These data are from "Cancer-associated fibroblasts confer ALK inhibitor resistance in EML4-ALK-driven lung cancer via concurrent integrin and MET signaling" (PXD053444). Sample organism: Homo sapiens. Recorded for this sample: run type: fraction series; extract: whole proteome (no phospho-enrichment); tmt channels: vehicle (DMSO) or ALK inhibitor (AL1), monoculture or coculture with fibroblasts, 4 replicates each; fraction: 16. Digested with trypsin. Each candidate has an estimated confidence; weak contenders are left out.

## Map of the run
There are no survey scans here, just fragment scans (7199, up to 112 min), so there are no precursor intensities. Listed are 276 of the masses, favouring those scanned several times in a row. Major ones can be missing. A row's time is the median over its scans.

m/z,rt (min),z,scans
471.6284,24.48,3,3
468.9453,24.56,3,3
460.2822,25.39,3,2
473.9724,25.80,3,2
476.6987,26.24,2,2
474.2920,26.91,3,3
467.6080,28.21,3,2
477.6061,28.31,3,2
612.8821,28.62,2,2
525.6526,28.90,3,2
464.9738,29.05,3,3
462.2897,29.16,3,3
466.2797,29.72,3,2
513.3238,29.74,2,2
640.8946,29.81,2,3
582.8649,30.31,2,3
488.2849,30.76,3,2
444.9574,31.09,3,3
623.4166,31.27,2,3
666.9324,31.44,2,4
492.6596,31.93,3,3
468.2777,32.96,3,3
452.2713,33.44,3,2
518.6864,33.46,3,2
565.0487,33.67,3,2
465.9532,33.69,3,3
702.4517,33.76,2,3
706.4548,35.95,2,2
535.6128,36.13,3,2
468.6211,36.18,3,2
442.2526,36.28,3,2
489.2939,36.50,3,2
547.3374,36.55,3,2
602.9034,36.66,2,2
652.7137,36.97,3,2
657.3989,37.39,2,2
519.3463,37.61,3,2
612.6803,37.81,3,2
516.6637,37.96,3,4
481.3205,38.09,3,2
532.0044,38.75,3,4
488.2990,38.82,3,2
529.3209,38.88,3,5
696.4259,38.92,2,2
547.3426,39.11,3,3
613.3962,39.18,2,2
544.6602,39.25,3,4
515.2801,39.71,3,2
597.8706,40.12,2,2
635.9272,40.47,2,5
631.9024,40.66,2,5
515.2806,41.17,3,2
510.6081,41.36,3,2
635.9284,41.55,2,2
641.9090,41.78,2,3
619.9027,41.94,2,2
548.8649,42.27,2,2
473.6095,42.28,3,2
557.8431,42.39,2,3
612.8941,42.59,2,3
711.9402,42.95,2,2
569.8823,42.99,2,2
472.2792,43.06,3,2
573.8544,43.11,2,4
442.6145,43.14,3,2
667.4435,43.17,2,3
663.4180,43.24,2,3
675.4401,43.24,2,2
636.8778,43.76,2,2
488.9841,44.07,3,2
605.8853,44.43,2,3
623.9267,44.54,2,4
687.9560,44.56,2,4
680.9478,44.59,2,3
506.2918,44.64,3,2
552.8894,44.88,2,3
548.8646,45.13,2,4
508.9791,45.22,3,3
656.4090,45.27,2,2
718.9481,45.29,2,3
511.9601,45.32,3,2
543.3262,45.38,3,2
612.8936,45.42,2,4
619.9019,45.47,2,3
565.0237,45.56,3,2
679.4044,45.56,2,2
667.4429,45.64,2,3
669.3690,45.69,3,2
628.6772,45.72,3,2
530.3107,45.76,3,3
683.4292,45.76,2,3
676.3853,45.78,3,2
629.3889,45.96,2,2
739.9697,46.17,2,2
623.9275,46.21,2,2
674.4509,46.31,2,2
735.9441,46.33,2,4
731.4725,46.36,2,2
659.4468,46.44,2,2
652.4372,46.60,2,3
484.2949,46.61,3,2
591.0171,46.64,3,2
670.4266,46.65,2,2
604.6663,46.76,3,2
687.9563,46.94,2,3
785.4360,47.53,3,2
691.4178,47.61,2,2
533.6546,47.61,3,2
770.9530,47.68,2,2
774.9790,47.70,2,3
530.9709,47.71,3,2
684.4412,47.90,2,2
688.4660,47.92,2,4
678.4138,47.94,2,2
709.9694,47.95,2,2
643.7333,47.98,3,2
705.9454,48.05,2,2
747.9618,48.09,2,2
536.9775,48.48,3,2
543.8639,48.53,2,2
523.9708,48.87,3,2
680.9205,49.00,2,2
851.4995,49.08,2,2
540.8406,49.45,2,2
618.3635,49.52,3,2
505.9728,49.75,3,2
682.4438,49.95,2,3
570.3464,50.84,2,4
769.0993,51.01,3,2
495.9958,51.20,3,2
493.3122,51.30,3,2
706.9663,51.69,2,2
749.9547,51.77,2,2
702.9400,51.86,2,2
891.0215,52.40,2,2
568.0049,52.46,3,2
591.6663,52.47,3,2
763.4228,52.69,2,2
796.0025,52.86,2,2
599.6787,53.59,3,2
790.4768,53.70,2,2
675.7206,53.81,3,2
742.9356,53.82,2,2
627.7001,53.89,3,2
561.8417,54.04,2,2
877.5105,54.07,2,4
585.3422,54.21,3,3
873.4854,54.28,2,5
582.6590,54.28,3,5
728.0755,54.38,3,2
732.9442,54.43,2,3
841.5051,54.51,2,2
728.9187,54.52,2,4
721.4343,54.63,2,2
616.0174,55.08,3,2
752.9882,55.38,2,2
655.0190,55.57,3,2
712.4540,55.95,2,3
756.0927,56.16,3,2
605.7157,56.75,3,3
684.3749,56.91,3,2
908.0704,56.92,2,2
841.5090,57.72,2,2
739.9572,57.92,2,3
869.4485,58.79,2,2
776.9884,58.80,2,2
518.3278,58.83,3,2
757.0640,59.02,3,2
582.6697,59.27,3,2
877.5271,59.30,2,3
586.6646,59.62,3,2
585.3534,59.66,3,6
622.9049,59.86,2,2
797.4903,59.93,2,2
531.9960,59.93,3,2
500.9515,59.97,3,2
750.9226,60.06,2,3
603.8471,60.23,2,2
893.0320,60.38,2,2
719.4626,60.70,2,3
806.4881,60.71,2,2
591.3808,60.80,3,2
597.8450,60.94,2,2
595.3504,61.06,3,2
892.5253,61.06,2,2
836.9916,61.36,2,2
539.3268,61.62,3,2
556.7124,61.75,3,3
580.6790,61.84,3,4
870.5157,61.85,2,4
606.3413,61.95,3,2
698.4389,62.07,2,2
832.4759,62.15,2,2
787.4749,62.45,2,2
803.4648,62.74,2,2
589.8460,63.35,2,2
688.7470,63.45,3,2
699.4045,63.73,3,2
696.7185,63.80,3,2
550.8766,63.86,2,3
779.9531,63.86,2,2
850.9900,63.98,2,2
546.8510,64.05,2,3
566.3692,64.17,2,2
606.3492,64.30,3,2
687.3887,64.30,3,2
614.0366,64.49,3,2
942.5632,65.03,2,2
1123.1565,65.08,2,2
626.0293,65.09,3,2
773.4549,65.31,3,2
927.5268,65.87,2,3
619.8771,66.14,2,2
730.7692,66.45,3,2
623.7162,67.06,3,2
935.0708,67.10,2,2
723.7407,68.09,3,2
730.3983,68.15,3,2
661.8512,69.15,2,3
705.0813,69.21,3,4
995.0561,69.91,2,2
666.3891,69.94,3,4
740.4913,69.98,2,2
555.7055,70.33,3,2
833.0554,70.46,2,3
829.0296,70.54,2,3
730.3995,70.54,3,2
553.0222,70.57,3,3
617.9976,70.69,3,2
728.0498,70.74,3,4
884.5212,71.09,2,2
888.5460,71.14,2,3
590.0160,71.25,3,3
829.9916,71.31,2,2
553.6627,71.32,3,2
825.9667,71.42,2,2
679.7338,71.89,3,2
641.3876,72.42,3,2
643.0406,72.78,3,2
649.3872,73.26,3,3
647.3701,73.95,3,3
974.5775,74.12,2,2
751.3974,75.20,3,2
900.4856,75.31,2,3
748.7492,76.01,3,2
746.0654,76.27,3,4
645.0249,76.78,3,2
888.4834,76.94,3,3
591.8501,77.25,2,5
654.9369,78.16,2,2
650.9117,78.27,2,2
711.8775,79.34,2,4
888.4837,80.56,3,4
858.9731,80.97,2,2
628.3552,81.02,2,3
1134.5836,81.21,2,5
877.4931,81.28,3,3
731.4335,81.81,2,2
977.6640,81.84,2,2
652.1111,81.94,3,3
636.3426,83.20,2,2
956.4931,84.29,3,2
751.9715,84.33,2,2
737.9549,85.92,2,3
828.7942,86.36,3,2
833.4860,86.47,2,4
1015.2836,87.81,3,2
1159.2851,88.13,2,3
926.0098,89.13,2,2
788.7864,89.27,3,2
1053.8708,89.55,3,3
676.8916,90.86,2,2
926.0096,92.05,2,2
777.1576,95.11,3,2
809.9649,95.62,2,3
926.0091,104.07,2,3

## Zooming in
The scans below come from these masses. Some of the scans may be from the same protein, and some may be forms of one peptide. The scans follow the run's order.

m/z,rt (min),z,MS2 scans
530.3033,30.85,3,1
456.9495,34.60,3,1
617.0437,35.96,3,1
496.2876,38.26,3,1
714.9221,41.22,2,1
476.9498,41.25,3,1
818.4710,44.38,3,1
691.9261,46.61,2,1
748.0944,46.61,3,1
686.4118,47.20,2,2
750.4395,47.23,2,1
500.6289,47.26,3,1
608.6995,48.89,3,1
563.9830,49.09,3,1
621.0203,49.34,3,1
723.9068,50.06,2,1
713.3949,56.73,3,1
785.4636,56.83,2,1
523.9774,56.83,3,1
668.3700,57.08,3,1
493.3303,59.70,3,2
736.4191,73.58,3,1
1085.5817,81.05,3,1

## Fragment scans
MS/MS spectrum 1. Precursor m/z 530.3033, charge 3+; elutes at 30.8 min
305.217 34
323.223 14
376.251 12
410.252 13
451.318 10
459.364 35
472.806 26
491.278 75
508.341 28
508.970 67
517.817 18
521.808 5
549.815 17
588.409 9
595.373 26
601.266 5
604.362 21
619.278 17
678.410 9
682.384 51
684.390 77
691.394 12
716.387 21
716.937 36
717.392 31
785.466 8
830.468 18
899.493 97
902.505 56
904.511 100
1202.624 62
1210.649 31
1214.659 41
Candidates, best first:
- [TMTpro]-ADLSRM[Oxidation]SGK[TMTpro] (99%)
Peak annotations:
- b1, 376.251
- y1, 451.318
- b2, 491.278
- y2, 508.341
- precursor-CH4SO+++, 508.970
- y7-CH4SO++, 517.817
- y7++, 549.815
- y3, 595.373
- b3, 604.362
- y4-CH4SO, 678.410
- b4, 691.394
- b5-NH3, 830.468

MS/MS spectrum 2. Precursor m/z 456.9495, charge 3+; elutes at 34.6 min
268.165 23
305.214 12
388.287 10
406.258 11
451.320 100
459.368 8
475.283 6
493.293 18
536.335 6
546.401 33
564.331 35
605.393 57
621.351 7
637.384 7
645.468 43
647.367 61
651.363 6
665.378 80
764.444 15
Candidates, best first:
- [TMTpro]-TSATVGPK[TMTpro] (99%)
Peak annotations:
- whole tag, 305.214
- b1, 406.258
- y1, 451.320
- b2-H2O, 475.283
- b2, 493.293
- a3, 536.335
- b3, 564.331
- y3, 605.393
- a4, 637.384
- b4-H2O, 647.367
- b4, 665.378
- b5, 764.444

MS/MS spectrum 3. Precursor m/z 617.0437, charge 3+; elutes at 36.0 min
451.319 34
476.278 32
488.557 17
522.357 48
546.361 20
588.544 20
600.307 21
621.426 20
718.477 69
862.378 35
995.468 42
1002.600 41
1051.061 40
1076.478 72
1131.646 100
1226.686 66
Candidates, best first:
- [TMTpro]-IQRATQEPVAK[TMTpro] (99%)
Peak annotations:
- y1, 451.319
- y2, 522.357
- b2, 546.361
- y3, 621.426
- y4, 718.477
- b6, 1002.600
- b7, 1131.646

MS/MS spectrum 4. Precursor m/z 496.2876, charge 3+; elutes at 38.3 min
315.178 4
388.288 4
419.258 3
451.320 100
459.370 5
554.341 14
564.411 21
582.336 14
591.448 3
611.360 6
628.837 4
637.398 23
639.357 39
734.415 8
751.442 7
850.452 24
Candidates, best first:
- TGRGPLGPNWK[TMTpro] (99%)
Peak annotations:
- b3, 315.178
- y1, 451.320
- a6, 554.341
- b6, 582.336
- a7, 611.360
- y2, 637.398
- b7, 639.357
- y3-NH3, 734.415
- y3, 751.442
- b9, 850.452

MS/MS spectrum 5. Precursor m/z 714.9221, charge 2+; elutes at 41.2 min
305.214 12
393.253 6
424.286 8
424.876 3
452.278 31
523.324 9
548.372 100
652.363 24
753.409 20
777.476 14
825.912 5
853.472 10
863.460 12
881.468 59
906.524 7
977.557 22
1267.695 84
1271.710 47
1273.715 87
Candidates, best first:
- [TMTpro]-FAETQPK[TMTpro] (99%)
Peak annotations:
- whole tag, 305.214
- a1, 424.286
- b1, 452.278
- b2, 523.324
- y2, 548.372
- b3, 652.363
- b4, 753.409
- y4, 777.476
- a5, 853.472
- b5-H2O, 863.460
- b5, 881.468
- y5, 906.524
- y6, 977.557

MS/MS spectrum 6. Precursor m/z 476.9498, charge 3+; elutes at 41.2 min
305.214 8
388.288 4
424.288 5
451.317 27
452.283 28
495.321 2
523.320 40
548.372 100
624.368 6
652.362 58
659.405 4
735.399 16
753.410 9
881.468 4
Same neutral mass as scan 5, at another charge and at about the same time. The peaks in common include scan 5's b1, b2, b3, b4, b5 and y2.
Candidates, best first:
- [TMTpro]-FAETQPK[TMTpro] (99%)
Peak annotations:
- whole tag, 305.214
- a1, 424.288
- y1, 451.317
- b1, 452.283
- a2, 495.321
- b2, 523.320
- y2, 548.372
- a3, 624.368
- b3, 652.362
- y3-NH3, 659.405
- b4-H2O, 735.399
- b4, 753.410
- b5, 881.468

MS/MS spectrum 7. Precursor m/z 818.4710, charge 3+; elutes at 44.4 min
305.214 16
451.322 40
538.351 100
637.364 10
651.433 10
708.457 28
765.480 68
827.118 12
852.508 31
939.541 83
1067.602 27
Candidates, best first:
- [TMTpro]-GTGREQQIVIQSSGGLSK[TMTpro] (99%)
Peak annotations:
- whole tag, 305.214
- y1, 451.322
- y2, 538.351
- b9++, 637.364
- y3, 651.433
- y4, 708.457
- y5, 765.480
- y6, 852.508
- y7, 939.541
- y8, 1067.602

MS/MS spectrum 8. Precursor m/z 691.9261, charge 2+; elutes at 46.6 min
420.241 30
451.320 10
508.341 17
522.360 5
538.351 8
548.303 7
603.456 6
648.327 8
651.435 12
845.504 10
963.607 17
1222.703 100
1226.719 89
Candidates, best first:
- [TMTpro]-DQALLSK[TMTpro] (99%)
Peak annotations:
- b1, 420.241
- y1, 451.320
- y2, 538.351
- b2, 548.303
- y3, 651.435
- b5, 845.504
- y6, 963.607

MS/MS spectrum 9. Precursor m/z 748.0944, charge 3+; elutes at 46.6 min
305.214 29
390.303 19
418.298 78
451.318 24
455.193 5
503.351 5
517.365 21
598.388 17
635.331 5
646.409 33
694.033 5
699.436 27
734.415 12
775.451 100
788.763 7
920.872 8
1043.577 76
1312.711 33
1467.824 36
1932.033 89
Candidates, best first:
- [TMTpro]-IVEEPQSNRSVTFK[TMTpro] (99%)
Peak annotations:
- whole tag, 305.214
- a1, 390.303
- b1, 418.298
- y1, 451.318
- b2, 517.365
- y2, 598.388
- b3, 646.409
- y3, 699.436
- y10++, 734.415
- b4, 775.451
- y10, 1467.824

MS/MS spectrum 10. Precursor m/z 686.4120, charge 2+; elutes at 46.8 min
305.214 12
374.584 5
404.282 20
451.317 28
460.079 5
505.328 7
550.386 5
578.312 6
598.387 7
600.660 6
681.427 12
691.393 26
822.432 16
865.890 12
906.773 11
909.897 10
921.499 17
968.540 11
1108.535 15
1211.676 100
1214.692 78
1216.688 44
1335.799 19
Candidates, best first:
- [TMTpro]-VTADMVK[TMTpro] (99%)
Peak annotations:
- whole tag, 305.214
- b1, 404.282
- y1, 451.317
- b2, 505.328
- y2, 550.386
- y3, 681.427
- b4, 691.393
- b5, 822.432
- b6, 921.499
- y6, 968.540

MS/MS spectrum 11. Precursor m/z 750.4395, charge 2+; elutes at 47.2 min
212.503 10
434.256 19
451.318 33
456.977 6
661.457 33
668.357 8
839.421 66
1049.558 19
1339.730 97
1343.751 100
Candidates, best first:
- [TMTpro]-EFSGNPIK[TMTpro] (95%)
Peak annotations:
- b1, 434.256
- y1, 451.318
- y3, 661.457
- b3, 668.357
- b5, 839.421
- b7, 1049.558

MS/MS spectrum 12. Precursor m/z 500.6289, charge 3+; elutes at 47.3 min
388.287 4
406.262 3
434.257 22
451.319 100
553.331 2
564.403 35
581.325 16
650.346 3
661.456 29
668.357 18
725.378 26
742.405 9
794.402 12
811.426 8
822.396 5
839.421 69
Same neutral mass as scan 11, at another charge and at about the same time. Recurring here: scan 11's b1, b3, b5, y1 and y3.
Candidates, best first:
- [TMTpro]-EFSGNPIK[TMTpro] (99%)
Peak annotations:
- a1, 406.262
- b1, 434.257
- y1, 451.319
- a2, 553.331
- y2, 564.403
- b2, 581.325
- b3-H2O, 650.346
- y3, 661.456
- b3, 668.357
- b4, 725.378
- a5, 811.426
- b5-NH3, 822.396
- b5, 839.421

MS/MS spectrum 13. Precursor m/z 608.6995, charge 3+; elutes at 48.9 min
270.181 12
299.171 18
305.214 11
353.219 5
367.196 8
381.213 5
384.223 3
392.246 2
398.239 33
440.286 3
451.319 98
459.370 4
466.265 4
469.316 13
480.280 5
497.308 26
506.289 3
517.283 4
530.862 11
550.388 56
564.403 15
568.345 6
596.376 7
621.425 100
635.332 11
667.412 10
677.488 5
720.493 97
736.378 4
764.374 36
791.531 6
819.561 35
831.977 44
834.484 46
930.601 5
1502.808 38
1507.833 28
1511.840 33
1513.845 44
Candidates, best first:
- [TMTpro]-SNEELRNLIK[TMTpro] (99%)
Peak annotations:
- whole tag, 305.214
- b1, 392.246
- y1, 451.319
- b2, 506.289
- b6++, 517.283
- y6++, 530.862
- y2, 564.403
- b3, 635.332
- y3, 677.488
- a4, 736.378
- b4, 764.374
- y4, 791.531
- y5-NH3, 930.601

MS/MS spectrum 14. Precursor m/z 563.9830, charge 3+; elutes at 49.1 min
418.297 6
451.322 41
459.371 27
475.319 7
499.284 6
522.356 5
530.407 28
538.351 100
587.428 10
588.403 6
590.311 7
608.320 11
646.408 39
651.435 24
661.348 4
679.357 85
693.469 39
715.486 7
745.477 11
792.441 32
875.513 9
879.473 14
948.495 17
Candidates, best first:
- [TMTpro]-SESALSC[Carbamidomethyl]LSK[TMTpro] (99%)
Peak annotations:
- y1, 451.322
- y2, 538.351
- b3-H2O, 590.311
- b3, 608.320
- y3, 651.435
- b4-H2O, 661.348
- b4, 679.357
- b5, 792.441
- b6, 879.473

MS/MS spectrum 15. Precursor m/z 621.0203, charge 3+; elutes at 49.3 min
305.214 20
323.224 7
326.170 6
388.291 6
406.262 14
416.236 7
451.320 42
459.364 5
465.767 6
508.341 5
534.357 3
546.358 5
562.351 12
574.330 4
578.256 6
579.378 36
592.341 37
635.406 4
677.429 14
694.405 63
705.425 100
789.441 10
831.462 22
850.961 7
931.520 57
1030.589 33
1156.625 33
Candidates, best first:
- [TMTpro]-TWIPEVHDQK[TMTpro] (99%)
Peak annotations:
- whole tag, 305.214
- PEV internal, 326.170
- b1, 406.262
- y4++, 416.236
- y1, 451.320
- y5++, 465.767
- y2-NH3, 562.351
- b2-H2O, 574.330
- PEVHD internal, 578.256
- y2, 579.378
- b2, 592.341
- a3, 677.429
- y3, 694.405
- b3, 705.425
- y4, 831.462
- b5, 931.520
- b6, 1030.589
- y7, 1156.625

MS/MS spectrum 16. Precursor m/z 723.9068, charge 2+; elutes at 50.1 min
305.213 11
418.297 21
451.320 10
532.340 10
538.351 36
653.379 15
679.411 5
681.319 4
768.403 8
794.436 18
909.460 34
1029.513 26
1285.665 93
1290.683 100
Candidates, best first:
- [TMTpro]-INFDDSK[TMTpro] (99%)
Peak annotations:
- whole tag, 305.213
- b1, 418.297
- y1, 451.320
- b2, 532.340
- y2, 538.351
- y3, 653.379
- b3, 679.411
- y4, 768.403
- b4, 794.436
- b5, 909.460
- y6, 1029.513

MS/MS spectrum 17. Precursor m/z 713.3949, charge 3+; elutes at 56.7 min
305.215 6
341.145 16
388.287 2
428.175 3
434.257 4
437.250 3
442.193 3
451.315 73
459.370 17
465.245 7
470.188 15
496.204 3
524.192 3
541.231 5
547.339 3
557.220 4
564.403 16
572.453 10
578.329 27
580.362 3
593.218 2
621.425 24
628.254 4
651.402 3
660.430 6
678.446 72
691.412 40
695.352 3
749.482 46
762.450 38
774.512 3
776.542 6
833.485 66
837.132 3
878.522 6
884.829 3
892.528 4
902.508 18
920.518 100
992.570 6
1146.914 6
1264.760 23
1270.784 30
Candidates, best first:
- [TMTpro]-C[Carbamidomethyl]LLAASPENEAGGLK[TMTpro] (99%)
Peak annotations:
- whole tag, 305.215
- PEN internal, 341.145
- SPEN internal, 428.175
- a1, 437.250
- y1, 451.315
- b1, 465.245
- PENE internal, 470.188
- y2, 564.403
- b2, 578.329
- y3, 621.425
- y4, 678.446
- b3, 691.412
- y5, 749.482
- b4, 762.450
- b5, 833.485
- y6, 878.522
- a6, 892.528
- b6-H2O, 902.508
- b6, 920.518
- y7, 992.570

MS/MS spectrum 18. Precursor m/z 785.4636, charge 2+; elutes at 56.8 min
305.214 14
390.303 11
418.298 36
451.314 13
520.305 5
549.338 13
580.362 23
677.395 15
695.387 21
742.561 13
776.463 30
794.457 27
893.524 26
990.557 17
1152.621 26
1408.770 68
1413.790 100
Candidates, best first:
- [TMTpro]-IMQVVDEK[TMTpro] (99%)
Peak annotations:
- whole tag, 305.214
- a1, 390.303
- b1, 418.298
- y1, 451.314
- b2, 549.338
- y2, 580.362
- b3, 677.395
- y3, 695.387
- b4, 776.463
- y4, 794.457
- y5, 893.524
- b6, 990.557
- y7, 1152.621

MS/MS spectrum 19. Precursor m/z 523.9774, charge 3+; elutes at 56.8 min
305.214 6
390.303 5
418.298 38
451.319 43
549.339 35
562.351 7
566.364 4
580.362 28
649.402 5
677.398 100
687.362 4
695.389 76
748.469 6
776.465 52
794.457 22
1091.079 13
Same neutral mass as scan 18, at another charge and at about the same time. Recurring here: that scan's b1, b2, b3, b4, y1, y2, y3 and y4.
Candidates, best first:
- [TMTpro]-IMQVVDEK[TMTpro] (99%)
Peak annotations:
- whole tag, 305.214
- a1, 390.303
- b1, 418.298
- y1, 451.319
- b2, 549.339
- y2-H2O, 562.351
- y2, 580.362
- a3, 649.402
- b3, 677.398
- y3, 695.389
- a4, 748.469
- b4, 776.465
- y4, 794.457

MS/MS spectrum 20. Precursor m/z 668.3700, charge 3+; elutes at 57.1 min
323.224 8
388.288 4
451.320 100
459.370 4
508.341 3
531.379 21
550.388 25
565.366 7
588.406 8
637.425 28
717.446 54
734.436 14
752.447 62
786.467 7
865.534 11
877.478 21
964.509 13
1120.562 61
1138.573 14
Candidates, best first:
- [TMTpro]-LLGEC[Carbamidomethyl]SSSIDSVK[TMTpro] (99%)
Peak annotations:
- y1, 451.320
- b2, 531.379
- y2, 550.388
- b3, 588.406
- y3, 637.425
- b4, 717.446
- y4-H2O, 734.436
- y4, 752.447
- y5, 865.534
- b5, 877.478
- b6, 964.509
- b8-H2O, 1120.562
- b8, 1138.573

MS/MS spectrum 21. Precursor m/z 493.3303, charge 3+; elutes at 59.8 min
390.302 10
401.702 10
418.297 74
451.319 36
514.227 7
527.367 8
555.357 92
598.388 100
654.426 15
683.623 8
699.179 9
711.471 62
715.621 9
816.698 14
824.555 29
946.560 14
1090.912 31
Candidates, best first:
- [TMTpro]-LHVLLFK[TMTpro] (99%)
Peak annotations:
- a1, 390.302
- b1, 418.297
- y1, 451.319
- a2, 527.367
- b2, 555.357
- y2, 598.388
- b3, 654.426
- y3, 711.471
- y4, 824.555

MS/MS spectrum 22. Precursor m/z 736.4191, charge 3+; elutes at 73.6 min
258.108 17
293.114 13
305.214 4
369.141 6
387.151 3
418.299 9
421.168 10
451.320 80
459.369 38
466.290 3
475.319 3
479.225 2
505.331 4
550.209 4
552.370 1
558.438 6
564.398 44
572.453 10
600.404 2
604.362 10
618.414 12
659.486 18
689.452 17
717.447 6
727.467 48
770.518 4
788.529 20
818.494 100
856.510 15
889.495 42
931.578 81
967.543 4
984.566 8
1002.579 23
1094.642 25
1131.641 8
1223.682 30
Candidates, best first:
- [TMTpro]-LSLAEIYEQEYIK[TMTpro] (99%)
Peak annotations:
- EQ internal, 258.108
- YE internal, 293.114
- whole tag, 305.214
- EQE-H2O internal, 369.141
- EQE internal, 387.151
- b1, 418.299
- YEQ internal, 421.168
- y1, 451.320
- b2, 505.331
- y2, 564.398
- b3-H2O, 600.404
- b3, 618.414
- b4, 689.452
- y3, 727.467
- b5, 818.494
- y4, 856.510
- b6, 931.578
- y5-NH3, 967.543
- y5, 984.566
- b7, 1094.642
- b8, 1223.682

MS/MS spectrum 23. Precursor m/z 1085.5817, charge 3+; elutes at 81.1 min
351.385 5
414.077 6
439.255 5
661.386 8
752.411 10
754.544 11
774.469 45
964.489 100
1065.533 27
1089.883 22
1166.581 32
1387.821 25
Candidates, best first:
- [TMTpro]-ENIIPLLVTSNSDQFLTTPDGDEK[TMTpro] (90%)
Peak annotations:
- b3, 661.386
- y4, 752.411
- b4, 774.469
- y6, 964.489
- y7, 1065.533
- y8, 1166.581

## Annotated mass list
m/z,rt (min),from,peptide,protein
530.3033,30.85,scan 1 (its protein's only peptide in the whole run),[TMTpro]-ADLSRM[Oxidation]SGK[TMTpro],SERPINH1 (rests on one peptide)
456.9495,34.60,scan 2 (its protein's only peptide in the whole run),[TMTpro]-TSATVGPK[TMTpro],H2AX (rests on one peptide)
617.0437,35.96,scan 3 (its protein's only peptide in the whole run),[TMTpro]-IQRATQEPVAK[TMTpro],PEAK1 (rests on one peptide)
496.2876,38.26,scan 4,TGRGPLGPNWK[TMTpro],PITPNA
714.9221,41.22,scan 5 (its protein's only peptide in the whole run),[TMTpro]-FAETQPK[TMTpro],EEF1G (rests on one peptide)
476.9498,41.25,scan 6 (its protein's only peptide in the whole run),[TMTpro]-FAETQPK[TMTpro],EEF1G (rests on one peptide)
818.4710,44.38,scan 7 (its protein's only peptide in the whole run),[TMTpro]-GTGREQQIVIQSSGGLSK[TMTpro],HSPA9 (rests on one peptide)
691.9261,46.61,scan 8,[TMTpro]-DQALLSK[TMTpro],UBR4
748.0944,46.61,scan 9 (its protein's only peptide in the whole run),[TMTpro]-IVEEPQSNRSVTFK[TMTpro],OXSR1 (rests on one peptide)
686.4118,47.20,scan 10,[TMTpro]-VTADMVK[TMTpro],LAMB1
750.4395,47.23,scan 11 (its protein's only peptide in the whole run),[TMTpro]-EFSGNPIK[TMTpro],FUS (rests on one peptide)
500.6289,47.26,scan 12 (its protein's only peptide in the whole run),[TMTpro]-EFSGNPIK[TMTpro],FUS (rests on one peptide)
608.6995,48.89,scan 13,[TMTpro]-SNEELRNLIK[TMTpro],LAMB1
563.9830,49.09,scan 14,[TMTpro]-SESALSC[Carbamidomethyl]LSK[TMTpro],DDX24
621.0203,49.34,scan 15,[TMTpro]-TWIPEVHDQK[TMTpro],DDX24
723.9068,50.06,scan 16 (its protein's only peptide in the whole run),[TMTpro]-INFDDSK[TMTpro],SWAP70 (rests on one peptide)
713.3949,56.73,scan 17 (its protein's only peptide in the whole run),[TMTpro]-C[Carbamidomethyl]LLAASPENEAGGLK[TMTpro],RBM28 (rests on one peptide)
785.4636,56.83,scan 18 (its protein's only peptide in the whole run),[TMTpro]-IMQVVDEK[TMTpro],ASAH1 (rests on one peptide)
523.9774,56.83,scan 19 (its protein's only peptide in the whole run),[TMTpro]-IMQVVDEK[TMTpro],ASAH1 (rests on one peptide)
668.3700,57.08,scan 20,[TMTpro]-LLGEC[Carbamidomethyl]SSSIDSVK[TMTpro],SYNE1
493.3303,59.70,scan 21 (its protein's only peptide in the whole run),[TMTpro]-LHVLLFK[TMTpro],CAVIN3 (rests on one peptide)
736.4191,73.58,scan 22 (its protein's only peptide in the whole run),[TMTpro]-LSLAEIYEQEYIK[TMTpro],MPHOSPH10 (rests on one peptide)
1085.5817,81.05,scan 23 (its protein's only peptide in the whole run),[TMTpro]-ENIIPLLVTSNSDQFLTTPDGDEK[TMTpro],TAPT1 (rests on one peptide)

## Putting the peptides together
- Scans 10 and 13: 2 peptides of Laminin subunit beta-1 (LAMB1, P07942). These scans cover residues 1496-1505 and 1590-1596 of its 1786 residues.
- Scans 14 and 15: 2 peptides of ATP-dependent RNA helicase DDX24 (DDX24, Q9GZR7). These scans cover residues 179-188 and 826-835 of its 859 residues.